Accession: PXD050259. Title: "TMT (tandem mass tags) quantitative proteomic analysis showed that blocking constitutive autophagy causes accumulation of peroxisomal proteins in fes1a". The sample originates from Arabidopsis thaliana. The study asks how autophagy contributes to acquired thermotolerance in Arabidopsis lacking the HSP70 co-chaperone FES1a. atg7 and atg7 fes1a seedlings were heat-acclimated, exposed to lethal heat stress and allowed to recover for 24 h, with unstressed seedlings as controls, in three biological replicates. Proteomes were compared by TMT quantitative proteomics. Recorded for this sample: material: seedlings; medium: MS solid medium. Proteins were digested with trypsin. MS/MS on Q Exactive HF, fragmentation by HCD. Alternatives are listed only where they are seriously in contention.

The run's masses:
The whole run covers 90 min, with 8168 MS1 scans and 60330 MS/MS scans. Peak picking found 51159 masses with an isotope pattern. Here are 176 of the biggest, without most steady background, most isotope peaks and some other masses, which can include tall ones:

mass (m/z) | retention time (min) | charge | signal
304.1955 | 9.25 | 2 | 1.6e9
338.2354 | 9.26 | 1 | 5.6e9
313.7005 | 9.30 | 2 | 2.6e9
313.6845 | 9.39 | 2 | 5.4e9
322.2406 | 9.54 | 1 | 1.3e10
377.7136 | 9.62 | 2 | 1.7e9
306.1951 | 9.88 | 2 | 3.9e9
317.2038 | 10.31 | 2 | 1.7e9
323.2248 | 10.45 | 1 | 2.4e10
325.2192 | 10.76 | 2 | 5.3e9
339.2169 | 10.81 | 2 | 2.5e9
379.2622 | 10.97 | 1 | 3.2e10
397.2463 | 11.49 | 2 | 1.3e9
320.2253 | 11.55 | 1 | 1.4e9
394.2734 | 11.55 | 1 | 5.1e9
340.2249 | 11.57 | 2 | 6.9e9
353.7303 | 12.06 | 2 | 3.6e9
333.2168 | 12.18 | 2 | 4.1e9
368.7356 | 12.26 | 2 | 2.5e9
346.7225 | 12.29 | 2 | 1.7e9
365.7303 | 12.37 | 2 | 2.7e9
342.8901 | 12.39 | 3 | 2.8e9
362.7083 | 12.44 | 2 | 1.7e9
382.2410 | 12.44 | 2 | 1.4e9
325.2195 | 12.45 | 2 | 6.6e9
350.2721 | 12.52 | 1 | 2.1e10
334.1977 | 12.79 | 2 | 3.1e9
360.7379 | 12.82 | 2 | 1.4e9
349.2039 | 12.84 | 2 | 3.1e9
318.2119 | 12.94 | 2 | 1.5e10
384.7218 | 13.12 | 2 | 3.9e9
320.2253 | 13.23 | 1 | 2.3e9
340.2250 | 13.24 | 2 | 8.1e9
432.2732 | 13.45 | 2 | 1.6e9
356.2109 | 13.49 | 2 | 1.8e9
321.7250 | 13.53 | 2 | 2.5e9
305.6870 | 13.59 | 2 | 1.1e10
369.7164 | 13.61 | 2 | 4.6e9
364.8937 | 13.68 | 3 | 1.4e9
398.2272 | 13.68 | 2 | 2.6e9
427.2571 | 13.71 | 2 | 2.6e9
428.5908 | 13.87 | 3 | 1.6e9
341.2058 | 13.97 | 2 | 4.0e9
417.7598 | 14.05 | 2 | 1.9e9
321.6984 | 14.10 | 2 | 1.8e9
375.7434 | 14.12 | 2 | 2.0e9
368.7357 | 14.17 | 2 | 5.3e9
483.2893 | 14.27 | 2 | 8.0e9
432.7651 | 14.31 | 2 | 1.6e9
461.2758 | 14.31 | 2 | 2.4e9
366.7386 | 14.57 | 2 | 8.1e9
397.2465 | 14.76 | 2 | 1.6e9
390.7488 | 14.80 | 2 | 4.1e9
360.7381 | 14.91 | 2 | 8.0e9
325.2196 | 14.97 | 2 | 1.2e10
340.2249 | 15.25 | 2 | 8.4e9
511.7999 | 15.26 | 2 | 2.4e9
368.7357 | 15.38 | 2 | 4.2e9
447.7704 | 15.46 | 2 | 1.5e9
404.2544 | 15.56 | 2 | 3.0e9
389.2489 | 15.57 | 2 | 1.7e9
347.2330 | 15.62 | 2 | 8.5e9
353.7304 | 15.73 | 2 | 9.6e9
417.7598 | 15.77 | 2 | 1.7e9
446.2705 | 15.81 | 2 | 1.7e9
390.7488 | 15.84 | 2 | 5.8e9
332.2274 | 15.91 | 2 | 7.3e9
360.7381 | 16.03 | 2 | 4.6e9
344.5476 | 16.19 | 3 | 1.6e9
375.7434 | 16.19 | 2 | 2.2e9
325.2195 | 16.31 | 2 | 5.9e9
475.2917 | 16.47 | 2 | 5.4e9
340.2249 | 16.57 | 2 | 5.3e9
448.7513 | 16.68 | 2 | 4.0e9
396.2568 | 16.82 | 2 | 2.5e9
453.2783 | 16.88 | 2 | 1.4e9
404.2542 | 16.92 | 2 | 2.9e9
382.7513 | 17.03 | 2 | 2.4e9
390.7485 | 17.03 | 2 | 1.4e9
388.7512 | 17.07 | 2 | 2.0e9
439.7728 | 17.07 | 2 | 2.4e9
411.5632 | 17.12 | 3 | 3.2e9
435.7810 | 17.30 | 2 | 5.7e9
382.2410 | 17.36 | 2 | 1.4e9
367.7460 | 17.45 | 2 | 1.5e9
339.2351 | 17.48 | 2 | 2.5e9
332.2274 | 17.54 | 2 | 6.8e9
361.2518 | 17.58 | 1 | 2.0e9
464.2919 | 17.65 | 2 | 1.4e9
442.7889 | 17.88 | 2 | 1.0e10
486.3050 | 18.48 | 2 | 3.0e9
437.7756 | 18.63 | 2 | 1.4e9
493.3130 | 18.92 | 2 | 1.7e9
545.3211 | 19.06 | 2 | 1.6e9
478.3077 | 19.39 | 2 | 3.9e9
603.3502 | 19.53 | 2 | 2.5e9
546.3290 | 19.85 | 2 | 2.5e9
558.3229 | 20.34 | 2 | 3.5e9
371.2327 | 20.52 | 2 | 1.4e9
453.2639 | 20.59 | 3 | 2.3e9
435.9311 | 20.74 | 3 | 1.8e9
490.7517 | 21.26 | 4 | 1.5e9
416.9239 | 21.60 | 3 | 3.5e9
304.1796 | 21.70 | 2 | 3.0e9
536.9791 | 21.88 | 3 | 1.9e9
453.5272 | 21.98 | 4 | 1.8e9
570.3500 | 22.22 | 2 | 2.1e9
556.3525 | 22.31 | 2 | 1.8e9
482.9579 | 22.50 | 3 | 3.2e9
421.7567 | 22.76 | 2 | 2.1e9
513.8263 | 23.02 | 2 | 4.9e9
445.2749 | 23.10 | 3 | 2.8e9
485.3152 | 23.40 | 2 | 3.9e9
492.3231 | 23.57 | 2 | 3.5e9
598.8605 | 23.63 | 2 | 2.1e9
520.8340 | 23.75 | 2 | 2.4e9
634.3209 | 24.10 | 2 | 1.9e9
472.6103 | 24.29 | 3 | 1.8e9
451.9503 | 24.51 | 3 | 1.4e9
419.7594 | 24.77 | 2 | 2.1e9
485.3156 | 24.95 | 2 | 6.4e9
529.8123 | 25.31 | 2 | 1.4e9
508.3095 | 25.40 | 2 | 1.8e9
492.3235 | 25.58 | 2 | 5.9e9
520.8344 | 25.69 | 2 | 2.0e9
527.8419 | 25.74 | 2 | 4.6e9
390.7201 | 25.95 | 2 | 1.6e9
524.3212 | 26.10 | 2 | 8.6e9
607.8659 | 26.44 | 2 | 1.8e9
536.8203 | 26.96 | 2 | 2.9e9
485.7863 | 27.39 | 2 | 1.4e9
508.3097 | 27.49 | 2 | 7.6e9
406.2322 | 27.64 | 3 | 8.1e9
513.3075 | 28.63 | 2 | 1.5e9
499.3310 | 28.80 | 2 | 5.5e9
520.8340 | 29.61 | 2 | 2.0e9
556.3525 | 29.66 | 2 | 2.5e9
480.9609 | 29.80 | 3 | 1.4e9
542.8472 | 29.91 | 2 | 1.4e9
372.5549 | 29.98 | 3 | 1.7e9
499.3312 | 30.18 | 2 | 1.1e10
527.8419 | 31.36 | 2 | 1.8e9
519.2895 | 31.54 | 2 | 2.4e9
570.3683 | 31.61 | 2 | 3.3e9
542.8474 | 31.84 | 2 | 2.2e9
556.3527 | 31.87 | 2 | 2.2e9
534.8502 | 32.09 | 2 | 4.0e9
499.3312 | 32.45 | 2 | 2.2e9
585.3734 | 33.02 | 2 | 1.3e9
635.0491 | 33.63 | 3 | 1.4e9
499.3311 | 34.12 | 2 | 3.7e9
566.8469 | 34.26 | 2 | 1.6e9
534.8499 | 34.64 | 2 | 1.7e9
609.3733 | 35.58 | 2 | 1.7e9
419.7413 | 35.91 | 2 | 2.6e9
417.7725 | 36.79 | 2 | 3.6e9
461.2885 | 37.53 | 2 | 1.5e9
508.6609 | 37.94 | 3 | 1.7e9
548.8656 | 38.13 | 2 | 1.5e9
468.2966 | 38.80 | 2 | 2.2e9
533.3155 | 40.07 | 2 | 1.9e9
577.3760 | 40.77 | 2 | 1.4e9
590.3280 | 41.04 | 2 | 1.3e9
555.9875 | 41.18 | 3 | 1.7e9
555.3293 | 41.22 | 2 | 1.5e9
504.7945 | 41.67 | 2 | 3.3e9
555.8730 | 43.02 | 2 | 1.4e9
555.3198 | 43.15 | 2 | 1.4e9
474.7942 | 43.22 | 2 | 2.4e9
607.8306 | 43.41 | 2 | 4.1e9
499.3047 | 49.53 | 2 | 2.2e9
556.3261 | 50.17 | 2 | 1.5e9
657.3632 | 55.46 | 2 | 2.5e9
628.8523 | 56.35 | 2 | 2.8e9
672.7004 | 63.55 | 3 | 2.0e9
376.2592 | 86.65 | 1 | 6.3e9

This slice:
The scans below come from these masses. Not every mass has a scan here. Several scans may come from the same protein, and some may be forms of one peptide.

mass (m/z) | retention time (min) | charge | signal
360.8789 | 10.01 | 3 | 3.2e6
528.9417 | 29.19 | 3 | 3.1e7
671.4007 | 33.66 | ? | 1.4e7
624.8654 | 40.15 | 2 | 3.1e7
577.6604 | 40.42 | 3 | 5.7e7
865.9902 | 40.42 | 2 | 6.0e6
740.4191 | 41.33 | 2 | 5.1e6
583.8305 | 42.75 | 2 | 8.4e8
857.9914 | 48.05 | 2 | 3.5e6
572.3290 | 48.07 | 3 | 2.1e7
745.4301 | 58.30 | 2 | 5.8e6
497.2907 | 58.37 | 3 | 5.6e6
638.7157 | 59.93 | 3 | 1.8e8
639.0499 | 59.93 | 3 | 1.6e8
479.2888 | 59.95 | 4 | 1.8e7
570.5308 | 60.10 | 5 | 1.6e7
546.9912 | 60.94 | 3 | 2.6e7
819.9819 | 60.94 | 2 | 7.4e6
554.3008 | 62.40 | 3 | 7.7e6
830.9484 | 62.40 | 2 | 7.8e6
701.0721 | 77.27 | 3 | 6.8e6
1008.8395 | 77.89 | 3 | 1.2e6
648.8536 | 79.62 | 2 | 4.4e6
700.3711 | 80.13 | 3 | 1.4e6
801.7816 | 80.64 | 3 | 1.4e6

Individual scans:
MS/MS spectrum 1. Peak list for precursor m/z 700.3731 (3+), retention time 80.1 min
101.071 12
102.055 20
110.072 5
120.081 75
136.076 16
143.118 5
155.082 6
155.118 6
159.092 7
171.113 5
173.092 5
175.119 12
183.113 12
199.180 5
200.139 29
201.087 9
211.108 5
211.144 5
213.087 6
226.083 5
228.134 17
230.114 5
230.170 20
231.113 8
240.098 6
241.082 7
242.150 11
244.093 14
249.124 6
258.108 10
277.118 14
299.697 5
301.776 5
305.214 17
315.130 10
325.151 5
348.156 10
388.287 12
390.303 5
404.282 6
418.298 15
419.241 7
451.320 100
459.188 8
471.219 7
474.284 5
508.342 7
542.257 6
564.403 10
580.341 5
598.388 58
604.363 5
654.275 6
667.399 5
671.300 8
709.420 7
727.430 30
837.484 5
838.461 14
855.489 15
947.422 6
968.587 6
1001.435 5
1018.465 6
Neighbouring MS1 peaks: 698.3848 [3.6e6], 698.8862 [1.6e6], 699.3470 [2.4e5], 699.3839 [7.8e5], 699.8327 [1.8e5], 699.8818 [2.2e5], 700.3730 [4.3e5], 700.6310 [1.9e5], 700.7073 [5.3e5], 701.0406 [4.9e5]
Interpreted peaks: y1 (451.320) | y2 (598.388) | y2²⁺ (299.697) | y3 (727.430) | y4 (855.489) | b2 (228.134) | b4 (471.219) | b5 (542.257) | b6 (671.300) | y3-H2O (709.420) | y4-H2O (837.484) | y4-NH3 (838.461) | y4-H2O²⁺ (419.241) | b2-NH3 (211.108) | b3-NH3 (325.151) | b6-NH3 (654.275) | a2 (200.139) | EA-CO internal (173.092) | EA internal (201.087) | NE-H2O internal (226.083) | QE-CO internal (230.114) | QE-H2O internal (240.098) | LQ internal (242.150) | NE internal (244.093) | EF-CO internal (249.124) | QE internal (258.108) | EF internal (277.118) | NEA internal (315.130) | AEF internal (348.156) | immonium Q (101.071) | immonium E (102.055) | immonium F (120.081) | tag ion (305.214)
Proposed peptide: NLNEAEFEALLQEFK[TMTpro]
Probability: 99%
Alternative assignments: none

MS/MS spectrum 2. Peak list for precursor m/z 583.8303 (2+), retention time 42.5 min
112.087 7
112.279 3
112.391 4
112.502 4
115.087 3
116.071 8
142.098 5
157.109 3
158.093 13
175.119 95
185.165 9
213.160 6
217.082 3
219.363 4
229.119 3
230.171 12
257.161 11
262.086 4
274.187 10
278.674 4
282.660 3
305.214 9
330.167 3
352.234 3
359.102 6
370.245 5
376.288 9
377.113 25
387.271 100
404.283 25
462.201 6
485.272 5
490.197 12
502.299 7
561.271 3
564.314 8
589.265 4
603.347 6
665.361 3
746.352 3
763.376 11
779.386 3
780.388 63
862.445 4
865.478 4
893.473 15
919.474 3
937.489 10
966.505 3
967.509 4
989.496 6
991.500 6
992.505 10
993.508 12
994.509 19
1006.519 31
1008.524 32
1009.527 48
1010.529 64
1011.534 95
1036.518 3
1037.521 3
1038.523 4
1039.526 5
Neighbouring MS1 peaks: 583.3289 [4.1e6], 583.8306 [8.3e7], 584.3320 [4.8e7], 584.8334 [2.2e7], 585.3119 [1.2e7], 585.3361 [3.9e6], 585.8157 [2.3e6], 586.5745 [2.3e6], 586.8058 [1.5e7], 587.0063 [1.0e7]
Interpreted peaks: y1 (175.119) | y2 (274.187) | y3 (387.271) | y4 (502.299) | y5 (603.347) | y6 (763.376) | b1 (404.283) | b2 (564.314) | b3 (665.361) | b4 (780.388) | b5 (893.473) | y1-H2O (157.109) | y1-NH3 (158.093) | y2-NH3 (257.161) | y3-NH3 (370.245) | y4-NH3 (485.272) | y6-NH3 (746.352) | a1 (376.288) | a5 (865.478) | LV-CO internal (185.165) | LV internal (213.160) | TD internal (217.082) | DL internal (229.119) | C[Carbamidomethyl]T internal (262.086) | TDL internal (330.167) | C[Carbamidomethyl]TD-H2O internal (359.102) | C[Carbamidomethyl]TD internal (377.113) | C[Carbamidomethyl]TDL internal (490.197) | immonium R-NH3 (112.087) | tag ion (305.214)
Proposed peptide: [TMTpro]-VC[Carbamidomethyl]TDLVR
Probability: 99%
Alternative assignments: none

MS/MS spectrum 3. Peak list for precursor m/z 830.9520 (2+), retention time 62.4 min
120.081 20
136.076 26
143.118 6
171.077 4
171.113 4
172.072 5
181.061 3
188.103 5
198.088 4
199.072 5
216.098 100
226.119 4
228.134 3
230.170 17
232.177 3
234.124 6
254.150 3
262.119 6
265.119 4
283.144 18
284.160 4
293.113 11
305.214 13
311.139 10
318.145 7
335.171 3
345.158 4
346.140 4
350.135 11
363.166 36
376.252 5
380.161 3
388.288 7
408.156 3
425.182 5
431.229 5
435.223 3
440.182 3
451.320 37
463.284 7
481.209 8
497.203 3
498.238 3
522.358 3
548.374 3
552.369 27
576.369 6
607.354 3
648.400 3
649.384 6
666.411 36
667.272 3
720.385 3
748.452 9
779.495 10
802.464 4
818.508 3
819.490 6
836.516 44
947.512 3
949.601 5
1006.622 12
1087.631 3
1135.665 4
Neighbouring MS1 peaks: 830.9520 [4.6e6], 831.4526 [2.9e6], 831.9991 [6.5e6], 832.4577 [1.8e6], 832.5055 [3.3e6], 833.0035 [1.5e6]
Interpreted peaks: y1 (451.320) | y2 (552.369) | y3 (666.411) | y4 (779.495) | y5 (836.516) | y6 (949.601) | y7 (1006.622) | y8 (1135.665) | b2 (216.098) | b3 (363.166) | y3-H2O (648.400) | y3-NH3 (649.384) | y5-H2O (818.508) | y5-NH3 (819.490) | b2-H2O (198.088) | b2-NH3 (199.072) | b3-H2O (345.158) | b3-NH3 (346.140) | a2 (188.103) | a3 (335.171) | GI-CO internal (143.118) | GI internal (171.113) | LN internal (228.134) | NF-CO internal (234.124) | NF internal (262.119) | YE-CO internal (265.119) | FY-CO internal (283.144) | YE internal (293.113) | FY internal (311.139) | YEG internal (350.135) | NFY internal (425.182) | FYE internal (440.182) | FYEG internal (497.203) | immonium F (120.081) | immonium Y (136.076) | tag ion (305.214)
Proposed peptide: TNFYEGIGLNTK[TMTpro]
Probability: 99%
Alternative assignments: none

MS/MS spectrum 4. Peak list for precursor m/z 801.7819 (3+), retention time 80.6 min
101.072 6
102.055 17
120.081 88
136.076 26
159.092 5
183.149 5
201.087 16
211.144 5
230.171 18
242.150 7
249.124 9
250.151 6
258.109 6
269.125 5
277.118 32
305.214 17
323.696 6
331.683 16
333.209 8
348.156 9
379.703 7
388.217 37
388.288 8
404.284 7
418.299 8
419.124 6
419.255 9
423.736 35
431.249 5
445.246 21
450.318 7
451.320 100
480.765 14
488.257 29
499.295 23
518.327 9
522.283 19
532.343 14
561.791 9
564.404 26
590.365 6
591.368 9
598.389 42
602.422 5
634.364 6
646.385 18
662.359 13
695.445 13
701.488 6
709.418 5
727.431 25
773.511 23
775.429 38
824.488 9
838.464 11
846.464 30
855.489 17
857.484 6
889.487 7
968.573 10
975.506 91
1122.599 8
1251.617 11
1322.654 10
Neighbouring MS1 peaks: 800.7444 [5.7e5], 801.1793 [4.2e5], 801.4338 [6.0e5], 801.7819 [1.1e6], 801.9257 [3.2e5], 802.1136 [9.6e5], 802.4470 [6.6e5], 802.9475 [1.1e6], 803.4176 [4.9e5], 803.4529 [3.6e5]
Relative to scan 1, the neutral mass is about 304.23 Da heavier. The peaks in common include scan 1's y1, y2, y3 and y4. Shifted by that mass: that scan's b4 to 775.429, b5 to 846.464, b6 to 975.506.
Interpreted peaks: y1 (451.320) | y2 (598.389) | y3 (727.431) | y4 (855.489) | y5 (968.573) | b1 (419.255) | b2 (532.343) | b3 (646.385) | b4 (775.429) | b5 (846.464) | b6 (975.506) | b8 (1251.617) | b9 (1322.654) | y3-H2O (709.418) | y4-NH3 (838.464) | EA internal (201.087) | LQ internal (242.150) | EF-CO internal (249.124) | QE internal (258.109) | EF internal (277.118) | AEF internal (348.156) | immonium Q (101.072) | immonium E (102.055) | immonium F (120.081) | tag ion (305.214)
Proposed peptide: [TMTpro]-NLNEAEFEALLQEFK[TMTpro]
Probability: 90%
Alternative assignments: none
Probably co-isolated: [TMTpro]-GHYLNATAGTC[Carbamidomethyl]EEMIK[TMTpro]/3 at m/z 801.74, with b2 (499.295) | y2 (564.404) | b3 (662.359) | y3 (695.445) | y4 (824.488) | b5 (889.487)

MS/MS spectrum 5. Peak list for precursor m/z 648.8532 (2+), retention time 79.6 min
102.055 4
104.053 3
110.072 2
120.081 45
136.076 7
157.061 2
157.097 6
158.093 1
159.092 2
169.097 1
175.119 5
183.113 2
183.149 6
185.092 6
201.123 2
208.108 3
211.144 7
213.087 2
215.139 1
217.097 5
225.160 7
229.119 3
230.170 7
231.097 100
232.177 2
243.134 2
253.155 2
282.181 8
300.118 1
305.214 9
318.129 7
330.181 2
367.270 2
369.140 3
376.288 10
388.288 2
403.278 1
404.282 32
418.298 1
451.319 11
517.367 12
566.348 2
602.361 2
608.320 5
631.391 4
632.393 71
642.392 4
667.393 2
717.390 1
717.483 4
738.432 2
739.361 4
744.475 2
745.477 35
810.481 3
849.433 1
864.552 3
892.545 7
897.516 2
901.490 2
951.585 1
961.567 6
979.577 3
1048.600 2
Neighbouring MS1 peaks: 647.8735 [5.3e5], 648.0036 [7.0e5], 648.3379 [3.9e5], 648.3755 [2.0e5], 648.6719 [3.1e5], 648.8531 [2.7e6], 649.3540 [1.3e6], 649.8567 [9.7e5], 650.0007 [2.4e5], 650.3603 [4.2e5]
Interpreted peaks: y2 (231.097) | y3 (318.129) | b1 (404.282) | b2 (517.367) | b3 (632.393) | b4 (745.477) | b5 (892.545) | b6 (979.577) | y2-H2O (213.087) | y3-H2O (300.118) | b6-H2O (961.567) | b7-H2O (1048.600) | a1 (376.288) | a4 (717.483) | a5 (864.552) | a6 (951.585) | SP-CO internal (157.097) | SP internal (185.092) | ID-CO internal (201.123) | ID internal (229.119) | immonium F (120.081) | tag ion (305.214)
Proposed peptide: [TMTpro]-VIDLFSSPD
Probability: 99%
Alternative assignments: none

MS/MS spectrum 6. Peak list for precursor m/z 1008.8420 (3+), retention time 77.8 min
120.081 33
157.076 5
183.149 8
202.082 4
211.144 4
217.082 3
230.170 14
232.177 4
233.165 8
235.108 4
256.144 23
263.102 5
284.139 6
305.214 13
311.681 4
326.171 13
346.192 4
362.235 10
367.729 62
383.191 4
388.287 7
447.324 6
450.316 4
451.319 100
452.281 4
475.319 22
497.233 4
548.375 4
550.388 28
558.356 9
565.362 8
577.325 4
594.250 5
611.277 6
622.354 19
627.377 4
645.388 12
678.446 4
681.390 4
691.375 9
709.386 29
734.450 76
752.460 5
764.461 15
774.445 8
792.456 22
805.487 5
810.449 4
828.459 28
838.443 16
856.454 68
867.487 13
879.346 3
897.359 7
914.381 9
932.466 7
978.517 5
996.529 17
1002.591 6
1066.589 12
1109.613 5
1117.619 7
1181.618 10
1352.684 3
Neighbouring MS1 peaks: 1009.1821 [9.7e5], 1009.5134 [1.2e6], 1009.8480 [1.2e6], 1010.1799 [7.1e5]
Interpreted peaks: y1 (451.319) | y2 (565.362) | y3 (678.446) | b1 (452.281) | b5 (932.466) | immonium F (120.081) | tag ion (305.214)
Proposed peptide: [TMTpro]-FYTTDFEEM[Oxidation]EQLFNTEINK[TMTpro] via the M+1 peak
Probability: 25%
Alternative assignments: none

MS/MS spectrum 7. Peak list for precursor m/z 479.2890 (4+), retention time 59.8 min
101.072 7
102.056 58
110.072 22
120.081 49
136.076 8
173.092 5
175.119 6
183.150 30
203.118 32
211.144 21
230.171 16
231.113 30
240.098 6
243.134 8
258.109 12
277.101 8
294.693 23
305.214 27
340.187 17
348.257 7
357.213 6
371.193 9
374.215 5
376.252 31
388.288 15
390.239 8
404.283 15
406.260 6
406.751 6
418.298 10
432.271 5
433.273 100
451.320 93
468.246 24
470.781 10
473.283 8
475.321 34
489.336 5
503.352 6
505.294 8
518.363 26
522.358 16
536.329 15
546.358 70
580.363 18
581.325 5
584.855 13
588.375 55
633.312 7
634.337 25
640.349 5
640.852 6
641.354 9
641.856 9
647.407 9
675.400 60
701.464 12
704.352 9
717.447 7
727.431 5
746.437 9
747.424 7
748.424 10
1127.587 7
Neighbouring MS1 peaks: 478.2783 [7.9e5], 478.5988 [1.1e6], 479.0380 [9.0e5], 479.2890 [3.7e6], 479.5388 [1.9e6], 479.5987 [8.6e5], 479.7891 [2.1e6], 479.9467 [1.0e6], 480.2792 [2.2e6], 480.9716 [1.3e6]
Interpreted peaks: y1 (451.320) | y2 (588.375) | y2²⁺ (294.693) | y3 (701.464) | y6²⁺ (536.329) | y7²⁺ (584.855) | y7³⁺ (390.239) | b1 (376.252) | b2 (433.273) | b3 (546.358) | b4 (675.400) | b5 (746.437) | y4-NH3²⁺ (406.751) | y5-H2O²⁺ (470.781) | a1 (348.257) | a3 (518.363) | a4 (647.407) | PL-CO internal (183.150) | PL internal (211.144) | EQ-H2O internal (240.098) | LE internal (243.134) | EQ internal (258.109) | PLE internal (340.187) | LEQ internal (371.193) | PLEQ internal (468.246) | immonium Q (101.072) | immonium E (102.056) | immonium H (110.072) | tag ion (305.214)
Proposed peptide: [TMTpro]-AGLEAPLEQIHK[TMTpro]
Probability: 99%
Alternative assignments: none

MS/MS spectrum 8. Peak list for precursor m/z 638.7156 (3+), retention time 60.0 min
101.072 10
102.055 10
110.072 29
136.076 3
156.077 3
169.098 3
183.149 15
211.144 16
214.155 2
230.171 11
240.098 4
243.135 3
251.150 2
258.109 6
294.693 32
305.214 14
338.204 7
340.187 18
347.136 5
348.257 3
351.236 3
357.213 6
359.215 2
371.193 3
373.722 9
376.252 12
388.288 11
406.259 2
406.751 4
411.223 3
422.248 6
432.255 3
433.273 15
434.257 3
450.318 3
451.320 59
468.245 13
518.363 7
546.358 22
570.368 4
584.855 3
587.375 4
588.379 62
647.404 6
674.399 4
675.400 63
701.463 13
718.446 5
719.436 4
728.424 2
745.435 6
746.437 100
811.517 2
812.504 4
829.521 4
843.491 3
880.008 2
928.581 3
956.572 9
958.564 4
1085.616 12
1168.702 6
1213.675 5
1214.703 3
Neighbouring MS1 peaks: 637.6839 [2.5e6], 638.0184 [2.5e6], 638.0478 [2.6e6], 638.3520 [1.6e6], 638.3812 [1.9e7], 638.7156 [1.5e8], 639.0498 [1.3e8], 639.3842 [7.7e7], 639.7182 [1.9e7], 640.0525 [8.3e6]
Same neutral mass as scan 7, at another charge and at about the same time. Recurring here: that scan's b3, b4, b5, y1, y2, y2²⁺, y3 and y7²⁺.
Interpreted peaks: y1 (451.320) | y2 (588.379) | y2²⁺ (294.693) | y3 (701.463) | y3²⁺ (351.236) | y4 (829.521) | y5 (958.564) | y7 (1168.702) | y7²⁺ (584.855) | b1 (376.252) | b2 (433.273) | b3 (546.358) | b4 (675.400) | b5 (746.437) | b6 (843.491) | b7 (956.572) | b8 (1085.616) | b9 (1213.675) | y2-H2O (570.368) | y4-NH3²⁺ (406.751) | b5-H2O (728.424) | a1 (348.257) | a3 (518.363) | a4 (647.404) | a5 (718.446) | a7 (928.581) | AP internal (169.098) | PL-CO internal (183.149) | PL internal (211.144) | EQ-H2O internal (240.098) | LE internal (243.135) | IH internal (251.150) | EQ internal (258.109) | PLE internal (340.187) | LEQ internal (371.193) | LEAP internal (411.223) | PLEQ internal (468.245) | immonium Q (101.072) | immonium E (102.055) | immonium H (110.072) | tag ion (305.214)
Proposed peptide: [TMTpro]-AGLEAPLEQIHK[TMTpro]
Probability: 99%
Alternative assignments: none

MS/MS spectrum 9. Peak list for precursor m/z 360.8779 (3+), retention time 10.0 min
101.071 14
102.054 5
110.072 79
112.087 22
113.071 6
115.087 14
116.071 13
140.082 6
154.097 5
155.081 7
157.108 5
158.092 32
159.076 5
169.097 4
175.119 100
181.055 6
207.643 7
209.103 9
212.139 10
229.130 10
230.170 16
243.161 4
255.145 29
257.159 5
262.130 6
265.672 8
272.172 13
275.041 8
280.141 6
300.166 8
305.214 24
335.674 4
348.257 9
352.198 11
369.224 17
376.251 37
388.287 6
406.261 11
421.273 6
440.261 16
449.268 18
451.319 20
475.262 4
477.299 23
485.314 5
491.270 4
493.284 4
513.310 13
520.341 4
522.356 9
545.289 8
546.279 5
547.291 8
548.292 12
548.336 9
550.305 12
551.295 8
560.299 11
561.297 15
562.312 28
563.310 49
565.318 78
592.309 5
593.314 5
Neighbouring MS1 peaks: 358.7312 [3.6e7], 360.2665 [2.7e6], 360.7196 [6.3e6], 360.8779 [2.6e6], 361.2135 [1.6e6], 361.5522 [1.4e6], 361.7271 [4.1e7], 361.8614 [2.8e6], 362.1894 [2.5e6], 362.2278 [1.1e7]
Interpreted peaks: y1 (175.119) | y2 (272.172) | y3 (369.224) | y4 (440.261) | b1 (376.251) | b2 (513.310) | b2²⁺ (257.159) | y1-H2O (157.108) | y1-NH3 (158.092) | y2-NH3 (255.145) | y3-NH3 (352.198) | y5-NH3 (551.295) | a1 (348.257) | a2 (485.314) | immonium Q (101.071) | immonium H (110.072) | immonium R-NH3 (112.087) | tag ion (305.214)
Proposed peptide: [TMTpro]-AHQAPPR
Probability: 99%
Alternative assignments: none

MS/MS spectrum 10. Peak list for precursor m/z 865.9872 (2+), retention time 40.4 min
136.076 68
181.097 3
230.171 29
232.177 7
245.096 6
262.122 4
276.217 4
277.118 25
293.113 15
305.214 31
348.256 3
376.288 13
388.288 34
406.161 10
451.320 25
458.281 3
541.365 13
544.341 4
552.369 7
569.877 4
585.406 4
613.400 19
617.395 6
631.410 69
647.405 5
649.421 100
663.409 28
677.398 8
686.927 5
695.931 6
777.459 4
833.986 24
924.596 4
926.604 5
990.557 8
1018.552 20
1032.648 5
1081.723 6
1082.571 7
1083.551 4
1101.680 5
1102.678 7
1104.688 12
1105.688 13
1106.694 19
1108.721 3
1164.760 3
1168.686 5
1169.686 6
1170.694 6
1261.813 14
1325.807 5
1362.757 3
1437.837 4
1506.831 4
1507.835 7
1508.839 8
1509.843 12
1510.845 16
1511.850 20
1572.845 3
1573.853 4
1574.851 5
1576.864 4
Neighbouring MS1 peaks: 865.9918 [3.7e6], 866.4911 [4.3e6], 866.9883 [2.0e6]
Interpreted peaks: y1 (451.320) | y2 (552.369) | y3 (649.421) | y4 (1081.723) | y4²⁺ (541.365) | y6 (1325.807) | y6²⁺ (663.409) | b2 (277.118) | b3 (406.161) | y3-H2O (631.410) | y5-CH4SO (1164.760) | y6-CH4SO (1261.813) | y7-NH3 (1437.837) | b6-CH4SO (1018.552) | precursor-CH4SO²⁺ (833.986) | PM[Oxidation] internal (245.096) | YE internal (293.113) | PM[Oxidation]K[TMTpro] internal (677.398) | immonium Y (136.076) | tag ion (305.214)
Proposed peptide: [Acetyl]-AYEPM[Oxidation]K[TMTpro]PTK[TMTpro]
Probability: 99%
Alternative assignments: none

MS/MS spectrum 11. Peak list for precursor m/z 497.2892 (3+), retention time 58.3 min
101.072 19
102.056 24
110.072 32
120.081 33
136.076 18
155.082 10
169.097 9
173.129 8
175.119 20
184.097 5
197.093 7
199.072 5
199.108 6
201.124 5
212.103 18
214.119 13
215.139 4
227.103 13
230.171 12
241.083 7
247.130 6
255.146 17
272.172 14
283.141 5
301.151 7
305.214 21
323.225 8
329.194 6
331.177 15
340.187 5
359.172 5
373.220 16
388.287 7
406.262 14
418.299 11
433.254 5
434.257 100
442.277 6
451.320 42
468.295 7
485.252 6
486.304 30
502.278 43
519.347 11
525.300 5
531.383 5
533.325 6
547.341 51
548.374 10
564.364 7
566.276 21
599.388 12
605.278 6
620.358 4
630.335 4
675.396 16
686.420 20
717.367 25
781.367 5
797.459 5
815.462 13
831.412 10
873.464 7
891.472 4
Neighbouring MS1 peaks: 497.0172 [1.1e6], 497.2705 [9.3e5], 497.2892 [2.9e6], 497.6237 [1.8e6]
Interpreted peaks: y1 (175.119) | y2 (272.172) | y3 (373.220) | y4 (486.304) | y5 (599.388) | y6 (686.420) | y7 (815.462) | b1 (434.257) | b2 (547.341) | b3 (675.396) | b5 (891.472) | y2-NH3 (255.146) | y4-H2O (468.295) | y7-H2O (797.459) | b5-H2O (873.464) | a1 (406.262) | a2 (519.347) | immonium Q (101.072) | immonium E (102.056) | tag ion (305.214)
Proposed peptide: [TMTpro]-EIQESLLTPR
Probability: 99%
Alternative assignments: none

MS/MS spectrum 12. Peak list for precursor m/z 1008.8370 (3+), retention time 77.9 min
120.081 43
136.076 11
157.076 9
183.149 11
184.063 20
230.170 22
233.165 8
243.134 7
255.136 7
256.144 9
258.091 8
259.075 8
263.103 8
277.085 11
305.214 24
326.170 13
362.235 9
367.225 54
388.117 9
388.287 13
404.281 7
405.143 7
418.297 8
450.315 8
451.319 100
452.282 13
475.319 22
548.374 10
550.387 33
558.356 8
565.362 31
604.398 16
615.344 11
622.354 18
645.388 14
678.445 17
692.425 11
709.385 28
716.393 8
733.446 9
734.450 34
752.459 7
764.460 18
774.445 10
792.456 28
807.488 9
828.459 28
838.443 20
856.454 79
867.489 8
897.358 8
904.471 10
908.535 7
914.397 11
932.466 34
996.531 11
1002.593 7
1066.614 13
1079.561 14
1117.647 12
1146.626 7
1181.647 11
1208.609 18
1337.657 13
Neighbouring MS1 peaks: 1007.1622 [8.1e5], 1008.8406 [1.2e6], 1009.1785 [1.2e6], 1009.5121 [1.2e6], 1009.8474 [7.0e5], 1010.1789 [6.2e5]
Interpreted peaks: y1 (451.319) | y2 (565.362) | y3 (678.445) | y4 (807.488) | y5 (908.535) | b1 (452.282) | b2 (615.344) | b3 (716.393) | b5 (932.466) | a5 (904.471) | M[Oxidation]EQ internal (405.143) | immonium F (120.081) | immonium Y (136.076) | tag ion (305.214)
Proposed peptide: [TMTpro]-FYTTDFEEM[Oxidation]EQLFNTEINK[TMTpro] via the M+1 peak
Probability: 95%
Alternative assignments: none

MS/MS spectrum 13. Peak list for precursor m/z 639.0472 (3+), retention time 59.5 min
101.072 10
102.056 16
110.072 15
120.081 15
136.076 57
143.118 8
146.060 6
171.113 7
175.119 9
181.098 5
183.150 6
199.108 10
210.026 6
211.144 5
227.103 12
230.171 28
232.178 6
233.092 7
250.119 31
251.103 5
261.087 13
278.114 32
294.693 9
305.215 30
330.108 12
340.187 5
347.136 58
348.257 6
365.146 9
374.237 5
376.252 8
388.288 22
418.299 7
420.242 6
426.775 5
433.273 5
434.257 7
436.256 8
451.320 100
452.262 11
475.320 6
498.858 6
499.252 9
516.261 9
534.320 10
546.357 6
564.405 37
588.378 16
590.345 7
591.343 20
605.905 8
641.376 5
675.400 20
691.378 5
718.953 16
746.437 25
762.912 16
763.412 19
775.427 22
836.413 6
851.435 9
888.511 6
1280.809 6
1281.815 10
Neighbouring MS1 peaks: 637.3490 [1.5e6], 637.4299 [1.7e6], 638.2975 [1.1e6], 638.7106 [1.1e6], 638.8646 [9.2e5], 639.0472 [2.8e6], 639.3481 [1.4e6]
Interpreted peaks: y1 (451.320) | y2 (588.378) | y2²⁺ (294.693) | b1 (376.252) | b2 (433.273) | b3 (546.357) | b4 (675.400) | b5 (746.437) | a1 (348.257) | PLE internal (340.187) | immonium Q (101.072) | immonium E (102.056) | immonium H (110.072) | tag ion (305.215)
Proposed peptide: [TMTpro]-AGLEAPLEQIHK[TMTpro] via the M+1 peak
Probability: 95%
Alternative assignments: none

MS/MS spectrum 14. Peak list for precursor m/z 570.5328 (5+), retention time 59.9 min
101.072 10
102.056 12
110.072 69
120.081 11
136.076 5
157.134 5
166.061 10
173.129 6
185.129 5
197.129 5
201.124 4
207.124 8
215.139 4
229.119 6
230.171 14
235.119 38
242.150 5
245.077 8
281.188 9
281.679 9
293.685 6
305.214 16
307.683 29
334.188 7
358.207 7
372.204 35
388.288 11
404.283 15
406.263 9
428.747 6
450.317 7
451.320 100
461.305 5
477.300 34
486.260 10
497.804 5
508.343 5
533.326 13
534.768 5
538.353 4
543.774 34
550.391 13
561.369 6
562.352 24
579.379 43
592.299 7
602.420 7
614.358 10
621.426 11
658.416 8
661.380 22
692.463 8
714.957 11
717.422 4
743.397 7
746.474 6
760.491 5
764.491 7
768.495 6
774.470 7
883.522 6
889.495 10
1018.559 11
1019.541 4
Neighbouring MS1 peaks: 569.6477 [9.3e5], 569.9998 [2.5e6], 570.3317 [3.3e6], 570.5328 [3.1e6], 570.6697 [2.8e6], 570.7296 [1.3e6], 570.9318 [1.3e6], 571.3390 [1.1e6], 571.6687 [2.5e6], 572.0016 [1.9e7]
Interpreted peaks: y1 (451.320) | y2 (550.391) | y3 (621.426) | y4 (768.495) | y5 (883.522) | y6²⁺ (658.416) | y7²⁺ (714.957) | y8²⁺ (764.491) | b1 (406.263) | b2 (477.300) | b3 (614.358) | b3²⁺ (307.683) | b4 (743.397) | b4²⁺ (372.204) | b5²⁺ (428.747) | b6²⁺ (486.260) | b7²⁺ (543.774) | b8²⁺ (592.299) | b7-H2O²⁺ (534.768) | ID-CO internal (201.124) | PH-CO internal (207.124) | ID internal (229.119) | PH internal (235.119) | PHV internal (334.188) | VIK[TMTpro]D internal (760.491) | immonium E (102.056) | immonium H (110.072) | immonium F (120.081) | tag ion (305.214)
Proposed peptide: [TMTpro]-TAHEIDDPHVIK[TMTpro]DFAVK[TMTpro] via the M+1 peak
Probability: 99%
Alternative assignments: none

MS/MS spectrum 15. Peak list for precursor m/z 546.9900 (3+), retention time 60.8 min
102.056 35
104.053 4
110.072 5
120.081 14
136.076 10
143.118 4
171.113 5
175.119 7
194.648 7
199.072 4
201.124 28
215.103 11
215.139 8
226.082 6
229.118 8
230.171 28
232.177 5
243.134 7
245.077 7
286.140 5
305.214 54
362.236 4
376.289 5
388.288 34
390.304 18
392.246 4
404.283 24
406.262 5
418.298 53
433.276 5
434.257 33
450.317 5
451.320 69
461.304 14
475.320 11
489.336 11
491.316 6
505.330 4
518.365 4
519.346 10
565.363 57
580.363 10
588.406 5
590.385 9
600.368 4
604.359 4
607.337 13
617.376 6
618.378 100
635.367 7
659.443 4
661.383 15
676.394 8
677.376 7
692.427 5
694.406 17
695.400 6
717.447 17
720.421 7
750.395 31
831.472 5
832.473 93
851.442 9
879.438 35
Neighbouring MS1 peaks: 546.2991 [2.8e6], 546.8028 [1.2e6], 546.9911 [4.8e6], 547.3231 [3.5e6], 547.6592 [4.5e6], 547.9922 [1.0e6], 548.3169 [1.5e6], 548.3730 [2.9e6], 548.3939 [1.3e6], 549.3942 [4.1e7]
Interpreted peaks: y1 (451.320) | y2 (565.363) | y3 (694.406) | b1 (418.298) | b3 (618.378) | b4 (717.447) | b5 (832.473) | y3-H2O (676.394) | y3-NH3 (677.376) | b3-H2O (600.368) | a1 (390.304) | a2 (519.346) | a3 (590.385) | AV-CO internal (143.118) | AV internal (171.113) | DL-CO internal (201.124) | VD internal (215.103) | LE-CO internal (215.139) | DL internal (229.118) | LE internal (243.134) | AVD internal (286.140) | immonium E (102.056) | tag ion (305.214)
Proposed peptide: [TMTpro]-IEAVDLENK[TMTpro]
Probability: 98%
Alternative assignments: none

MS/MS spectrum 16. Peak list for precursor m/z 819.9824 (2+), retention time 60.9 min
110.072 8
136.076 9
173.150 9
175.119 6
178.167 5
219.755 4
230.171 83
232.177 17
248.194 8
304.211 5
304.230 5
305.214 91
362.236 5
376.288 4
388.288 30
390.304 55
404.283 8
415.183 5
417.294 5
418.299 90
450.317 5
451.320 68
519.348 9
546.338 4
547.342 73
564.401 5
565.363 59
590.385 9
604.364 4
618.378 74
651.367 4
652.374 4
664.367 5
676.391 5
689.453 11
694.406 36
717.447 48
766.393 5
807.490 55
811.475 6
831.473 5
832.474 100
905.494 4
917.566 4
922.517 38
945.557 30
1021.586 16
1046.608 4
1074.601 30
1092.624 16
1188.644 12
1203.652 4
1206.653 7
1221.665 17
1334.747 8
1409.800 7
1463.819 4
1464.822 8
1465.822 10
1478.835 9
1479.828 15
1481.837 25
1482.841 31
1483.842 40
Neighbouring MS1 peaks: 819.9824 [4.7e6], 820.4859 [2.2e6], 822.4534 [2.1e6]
Same neutral mass as scan 15, at another charge and at about the same time. Shared peaks include that scan's b1, b3, b4, b5, y1, y2 and y3.
Interpreted peaks: y1 (451.320) | y2 (565.363) | y3 (694.406) | y4 (807.490) | y5 (922.517) | y6 (1021.586) | y7 (1092.624) | y8 (1221.665) | b1 (418.299) | b2 (547.342) | b3 (618.378) | b4 (717.447) | b5 (832.474) | b6 (945.557) | b7 (1074.601) | b8 (1188.644) | y3-H2O (676.391) | y5-NH3 (905.494) | y8-H2O (1203.652) | a1 (390.304) | a2 (519.348) | a3 (590.385) | a4 (689.453) | a6 (917.566) | a7 (1046.608) | precursor-NH3²⁺ (811.475) | EAVD internal (415.183) | tag ion (305.214)
Proposed peptide: [TMTpro]-IEAVDLENK[TMTpro]
Probability: 99%
Alternative assignments: none

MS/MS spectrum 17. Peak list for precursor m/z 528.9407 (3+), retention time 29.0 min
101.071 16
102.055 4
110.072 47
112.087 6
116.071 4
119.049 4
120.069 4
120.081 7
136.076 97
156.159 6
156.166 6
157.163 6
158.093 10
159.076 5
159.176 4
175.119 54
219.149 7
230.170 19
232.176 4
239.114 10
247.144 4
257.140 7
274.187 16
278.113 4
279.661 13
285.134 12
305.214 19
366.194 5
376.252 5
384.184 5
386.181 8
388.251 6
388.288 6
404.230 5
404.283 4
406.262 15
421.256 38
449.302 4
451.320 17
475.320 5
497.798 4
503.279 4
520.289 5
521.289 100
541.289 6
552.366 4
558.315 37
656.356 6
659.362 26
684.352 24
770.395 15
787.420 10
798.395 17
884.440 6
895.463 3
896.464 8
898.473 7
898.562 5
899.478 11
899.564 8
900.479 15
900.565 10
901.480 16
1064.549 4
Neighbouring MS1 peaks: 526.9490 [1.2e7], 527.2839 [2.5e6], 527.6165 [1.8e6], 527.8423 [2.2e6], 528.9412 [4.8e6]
Interpreted peaks: y1 (175.119) | y2 (274.187) | y3 (421.256) | y4 (558.315) | y4²⁺ (279.661) | y5 (659.362) | y6 (787.420) | b1 (406.262) | b2 (521.289) | b3 (684.352) | b4 (798.395) | y1-NH3 (158.093) | y3-NH3 (404.230) | y4-NH3 (541.289) | y6-NH3 (770.395) | y7-NH3 (884.440) | b2-H2O (503.279) | a3 (656.356) | FV-CO internal (219.149) | TH internal (239.114) | FV internal (247.144) | HF-CO internal (257.140) | YN internal (278.113) | HF internal (285.134) | THF internal (386.181) | immonium Q (101.071) | immonium H (110.072) | immonium R-NH3 (112.087) | immonium F (120.081) | immonium Y (136.076) | tag ion (305.214)
Proposed peptide: [TMTpro]-TDYNQTHFVR
Probability: 99%
Alternative assignments: none

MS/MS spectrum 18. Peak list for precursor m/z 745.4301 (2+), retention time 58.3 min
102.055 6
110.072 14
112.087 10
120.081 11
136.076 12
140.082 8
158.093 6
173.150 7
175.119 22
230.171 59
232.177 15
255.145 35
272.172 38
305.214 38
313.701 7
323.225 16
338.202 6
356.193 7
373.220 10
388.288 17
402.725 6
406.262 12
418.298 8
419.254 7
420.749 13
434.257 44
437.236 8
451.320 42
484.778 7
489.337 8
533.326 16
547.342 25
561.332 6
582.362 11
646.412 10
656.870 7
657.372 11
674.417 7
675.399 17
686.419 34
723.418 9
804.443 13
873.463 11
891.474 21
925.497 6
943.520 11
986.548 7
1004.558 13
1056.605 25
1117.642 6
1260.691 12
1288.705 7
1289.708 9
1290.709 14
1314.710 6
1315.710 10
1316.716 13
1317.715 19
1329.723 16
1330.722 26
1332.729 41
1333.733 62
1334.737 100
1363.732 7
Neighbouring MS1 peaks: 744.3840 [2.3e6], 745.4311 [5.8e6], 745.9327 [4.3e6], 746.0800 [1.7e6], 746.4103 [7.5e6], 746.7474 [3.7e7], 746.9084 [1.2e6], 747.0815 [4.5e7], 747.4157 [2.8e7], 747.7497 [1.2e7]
Same neutral mass as scan 11, at another charge and at about the same time. Shared peaks include that scan's b1, b2, b3, b5, y1, y2, y3 and y6.
Interpreted peaks: y1 (175.119) | y2 (272.172) | y3 (373.220) | y6 (686.419) | y8 (943.520) | y9 (1056.605) | b1 (434.257) | b2 (547.342) | b3 (675.399) | b4 (804.443) | b5 (891.474) | b6 (1004.558) | b7 (1117.642) | y1-NH3 (158.093) | y2-NH3 (255.145) | y3-NH3 (356.193) | y5-NH3 (582.362) | b5-H2O (873.463) | b6-H2O (986.548) | a1 (406.262) | immonium E (102.055) | immonium R-NH3 (112.087) | tag ion (305.214)
Proposed peptide: [TMTpro]-EIQESLLTPR
Probability: 99%
Alternative assignments: none

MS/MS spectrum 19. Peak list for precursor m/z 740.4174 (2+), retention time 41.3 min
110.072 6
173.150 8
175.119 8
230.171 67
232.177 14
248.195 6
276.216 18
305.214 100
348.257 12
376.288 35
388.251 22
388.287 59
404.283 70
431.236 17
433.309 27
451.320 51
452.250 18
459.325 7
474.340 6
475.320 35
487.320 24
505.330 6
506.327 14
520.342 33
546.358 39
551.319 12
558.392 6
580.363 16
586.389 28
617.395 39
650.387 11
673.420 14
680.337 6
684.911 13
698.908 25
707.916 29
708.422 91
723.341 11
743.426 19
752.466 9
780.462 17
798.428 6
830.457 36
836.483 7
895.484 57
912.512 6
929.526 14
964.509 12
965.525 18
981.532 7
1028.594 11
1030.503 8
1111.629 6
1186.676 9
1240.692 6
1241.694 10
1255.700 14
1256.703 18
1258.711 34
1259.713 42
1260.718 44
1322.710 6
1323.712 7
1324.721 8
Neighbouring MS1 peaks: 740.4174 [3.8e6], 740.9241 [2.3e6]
Interpreted peaks: y1 (451.320) | y2 (580.363) | y3 (743.426) | y4 (830.457) | y5 (929.526) | y6 (1028.594) | b1 (452.250) | b2 (551.319) | b3 (650.387) | y1-H2O (433.309) | b2-CH4SO (487.320) | b3-CH4SO (586.389) | b4-CH4SO (673.420) | b5-CH4SO (836.483) | b6-CH4SO (965.525) | precursor-CH4SO²⁺ (708.422) | tag ion (305.214)
Proposed peptide: [TMTpro]-M[Oxidation]VVSYEK[TMTpro]
Probability: 90%
Alternative assignments: none

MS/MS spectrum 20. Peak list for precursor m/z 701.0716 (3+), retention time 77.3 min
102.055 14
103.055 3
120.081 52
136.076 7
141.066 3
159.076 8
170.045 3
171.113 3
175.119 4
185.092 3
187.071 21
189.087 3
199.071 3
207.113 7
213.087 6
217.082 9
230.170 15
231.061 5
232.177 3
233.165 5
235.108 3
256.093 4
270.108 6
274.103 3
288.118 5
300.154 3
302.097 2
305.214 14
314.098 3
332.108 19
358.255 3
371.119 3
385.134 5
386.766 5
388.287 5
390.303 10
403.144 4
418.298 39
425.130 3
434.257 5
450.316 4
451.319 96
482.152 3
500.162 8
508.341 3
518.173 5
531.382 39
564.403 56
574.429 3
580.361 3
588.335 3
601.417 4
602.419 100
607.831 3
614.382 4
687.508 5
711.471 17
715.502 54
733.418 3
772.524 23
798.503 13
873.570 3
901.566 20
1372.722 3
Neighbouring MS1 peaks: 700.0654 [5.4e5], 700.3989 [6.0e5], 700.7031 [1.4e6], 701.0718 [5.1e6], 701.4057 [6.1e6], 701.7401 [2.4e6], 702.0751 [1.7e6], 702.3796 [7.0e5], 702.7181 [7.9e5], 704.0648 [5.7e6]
Interpreted peaks: y1 (451.319) | y2 (564.403) | y3 (711.471) | y4 (798.503) | b1 (418.298) | b2 (531.382) | b3 (602.419) | b4 (715.502) | b5 (772.524) | b6 (901.566) | b11-H2O (1372.722) | a1 (390.303) | a3 (574.429) | a4 (687.508) | a6 (873.570) | AS-H2O internal (141.066) | AS internal (159.076) | IG internal (171.113) | GE internal (187.071) | TD-CO internal (189.087) | TD-H2O internal (199.071) | SF-CO internal (207.113) | TD internal (217.082) | DD internal (231.061) | SF internal (235.108) | DAS-H2O internal (256.093) | GET-H2O internal (270.108) | DAS internal (274.103) | GET internal (288.118) | IGE internal (300.154) | DDA internal (302.097) | TDD-H2O internal (314.098) | TDD internal (332.108) | GETD internal (403.144) | immonium E (102.055) | immonium F (120.081) | tag ion (305.214)
Proposed peptide: [TMTpro]-LLAIGETDDASFIK[TMTpro]
Probability: 99%
Alternative assignments: none

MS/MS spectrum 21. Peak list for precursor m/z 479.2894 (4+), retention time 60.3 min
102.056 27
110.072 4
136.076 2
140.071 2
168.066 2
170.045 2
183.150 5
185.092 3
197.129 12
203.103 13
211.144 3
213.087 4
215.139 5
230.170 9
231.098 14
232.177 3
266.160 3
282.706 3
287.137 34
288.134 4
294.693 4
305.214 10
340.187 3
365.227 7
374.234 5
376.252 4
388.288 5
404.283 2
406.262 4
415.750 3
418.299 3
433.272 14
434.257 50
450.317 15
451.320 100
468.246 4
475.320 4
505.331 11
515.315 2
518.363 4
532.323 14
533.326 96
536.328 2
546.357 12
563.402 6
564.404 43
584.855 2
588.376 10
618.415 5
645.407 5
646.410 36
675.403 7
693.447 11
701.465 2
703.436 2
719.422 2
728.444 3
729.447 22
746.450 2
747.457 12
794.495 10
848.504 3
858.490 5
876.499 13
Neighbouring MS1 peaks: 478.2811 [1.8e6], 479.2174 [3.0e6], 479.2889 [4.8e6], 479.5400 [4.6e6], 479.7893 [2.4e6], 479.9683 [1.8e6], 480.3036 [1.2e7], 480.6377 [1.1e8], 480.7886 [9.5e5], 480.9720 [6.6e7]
Same precursor as scan 7. Shared peaks include scan 7's b3, b4, y1, y2, y2²⁺, y3, y6²⁺ and y7²⁺.
Interpreted peaks: y1 (451.320) | y2 (588.376) | y2²⁺ (294.693) | y3 (701.465) | y6²⁺ (536.328) | y7²⁺ (584.855) | b1 (376.252) | b2 (433.272) | b3 (546.357) | b4 (675.403) | a3 (518.363) | PLE internal (340.187) | PLEQ internal (468.246) | immonium E (102.056) | immonium H (110.072) | tag ion (305.214)
Proposed peptide: [TMTpro]-AGLEAPLEQIHK[TMTpro]
Probability: 99%
Alternative assignments: none

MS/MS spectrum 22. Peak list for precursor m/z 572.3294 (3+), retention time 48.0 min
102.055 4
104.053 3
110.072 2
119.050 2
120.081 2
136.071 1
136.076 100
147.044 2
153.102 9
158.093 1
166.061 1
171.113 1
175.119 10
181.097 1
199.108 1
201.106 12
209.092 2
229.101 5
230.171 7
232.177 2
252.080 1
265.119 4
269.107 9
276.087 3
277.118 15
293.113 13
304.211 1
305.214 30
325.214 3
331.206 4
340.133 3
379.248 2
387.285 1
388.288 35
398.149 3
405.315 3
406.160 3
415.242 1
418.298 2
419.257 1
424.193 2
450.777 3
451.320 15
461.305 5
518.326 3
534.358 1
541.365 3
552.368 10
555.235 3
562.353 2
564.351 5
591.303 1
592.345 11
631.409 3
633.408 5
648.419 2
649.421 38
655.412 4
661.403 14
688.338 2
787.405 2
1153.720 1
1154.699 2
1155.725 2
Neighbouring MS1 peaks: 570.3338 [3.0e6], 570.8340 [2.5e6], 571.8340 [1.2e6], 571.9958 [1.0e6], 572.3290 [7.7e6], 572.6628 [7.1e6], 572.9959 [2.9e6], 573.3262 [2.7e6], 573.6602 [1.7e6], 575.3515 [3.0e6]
Against scan 10, the neutral mass is about 15.99 Da lighter. Recurring here: that scan's b2, b3, y1, y2, y3 and y4²⁺. Moved by the same mass, divided by the ion's charge: scan 10's y6²⁺ to 655.412.
Interpreted peaks: y1 (451.320) | y2 (552.368) | y3 (649.421) | y3²⁺ (325.214) | y4²⁺ (541.365) | y6²⁺ (655.412) | b2 (277.118) | b3 (406.160) | y2-H2O (534.358) | y3-H2O (631.409) | PT-CO internal (171.113) | PT-H2O internal (181.097) | PT internal (199.108) | PM-CO internal (201.106) | PM internal (229.101) | YE-CO internal (265.119) | YE internal (293.113) | MK[TMTpro] internal (564.351) | PMK[TMTpro] internal (661.403) | immonium E (102.055) | immonium M (104.053) | immonium Y (136.076) | tag ion (305.214)
Proposed peptide: [Acetyl]-AYEPMK[TMTpro]PTK[TMTpro]
Probability: 99%
Alternative assignments: none

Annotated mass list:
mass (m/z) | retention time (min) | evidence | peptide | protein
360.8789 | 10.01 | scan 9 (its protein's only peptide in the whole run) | [TMTpro]-AHQAPPR | GOLS4 (rests on one peptide)
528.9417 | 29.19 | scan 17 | [TMTpro]-TDYNQTHFVR | CRD1
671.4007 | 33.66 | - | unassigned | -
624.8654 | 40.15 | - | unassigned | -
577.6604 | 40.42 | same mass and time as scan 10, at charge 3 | [Acetyl]-AYEPM[Oxidation]K[TMTpro]PTK[TMTpro] | RPS20B
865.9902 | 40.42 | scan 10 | [Acetyl]-AYEPM[Oxidation]K[TMTpro]PTK[TMTpro] | RPS20B
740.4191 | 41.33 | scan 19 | [TMTpro]-M[Oxidation]VVSYEK[TMTpro] | CRD1
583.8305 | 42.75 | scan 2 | [TMTpro]-VC[Carbamidomethyl]TDLVR | RPS20B (or a close relative)
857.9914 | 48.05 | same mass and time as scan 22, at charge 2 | [Acetyl]-AYEPMK[TMTpro]PTK[TMTpro] | RPS20B
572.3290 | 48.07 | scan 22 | [Acetyl]-AYEPMK[TMTpro]PTK[TMTpro] | RPS20B
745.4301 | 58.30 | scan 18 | [TMTpro]-EIQESLLTPR | CRD1
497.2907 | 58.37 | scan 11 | [TMTpro]-EIQESLLTPR | CRD1
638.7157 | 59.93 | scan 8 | [TMTpro]-AGLEAPLEQIHK[TMTpro] | RPS20B
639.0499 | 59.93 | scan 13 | [TMTpro]-AGLEAPLEQIHK[TMTpro] via the M+1 peak | RPS20B
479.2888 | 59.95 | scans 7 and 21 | [TMTpro]-AGLEAPLEQIHK[TMTpro] | RPS20B
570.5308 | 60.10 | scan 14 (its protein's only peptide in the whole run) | [TMTpro]-TAHEIDDPHVIK[TMTpro]DFAVK[TMTpro] via the M+1 peak | MLP423 (rests on one peptide)
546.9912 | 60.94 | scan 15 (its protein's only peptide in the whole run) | [TMTpro]-IEAVDLENK[TMTpro] | MLP423 (rests on one peptide)
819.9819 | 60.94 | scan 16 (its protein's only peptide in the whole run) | [TMTpro]-IEAVDLENK[TMTpro] | MLP423 (rests on one peptide)
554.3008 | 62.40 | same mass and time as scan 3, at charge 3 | TNFYEGIGLNTK[TMTpro] | CRD1
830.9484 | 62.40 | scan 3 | TNFYEGIGLNTK[TMTpro] | CRD1
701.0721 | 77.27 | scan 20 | [TMTpro]-LLAIGETDDASFIK[TMTpro] | CRD1
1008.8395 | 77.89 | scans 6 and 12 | [TMTpro]-FYTTDFEEM[Oxidation]EQLFNTEINK[TMTpro] via the M+1 peak | CRD1
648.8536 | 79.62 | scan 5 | [TMTpro]-VIDLFSSPD | RPS20B (or a close relative)
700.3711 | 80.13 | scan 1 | NLNEAEFEALLQEFK[TMTpro] | CRD1
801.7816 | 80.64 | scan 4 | [TMTpro]-NLNEAEFEALLQEFK[TMTpro] | CRD1

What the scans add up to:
- Scans 1, 3, 4, 11, 12, 17, 18, 19 and 20: 7 peptides of Magnesium-protoporphyrin IX monomethyl ester [oxidative] cyclase, chloroplastic (CRD1, Q9M591). These scans cover residues 60-113, 302-313 and 349-369 of its 409 residues. Scan 6 may belong here too.
- Scans 2, 5, 7, 8, 10, 13, 21 and 22: 4 peptides of Small ribosomal subunit protein uS10y (RPS20B, Q9STY6). These scans cover residues 2-22, 38-44 and 91-99 of its 122 residues. 2 of the peptides could also come from a close relative.
- Scans 14, 15 and 16: 2 peptides of MLP-like protein 423 (MLP423, Q93VR4). These scans cover residues 74-82 and 124-140 of its 155 residues.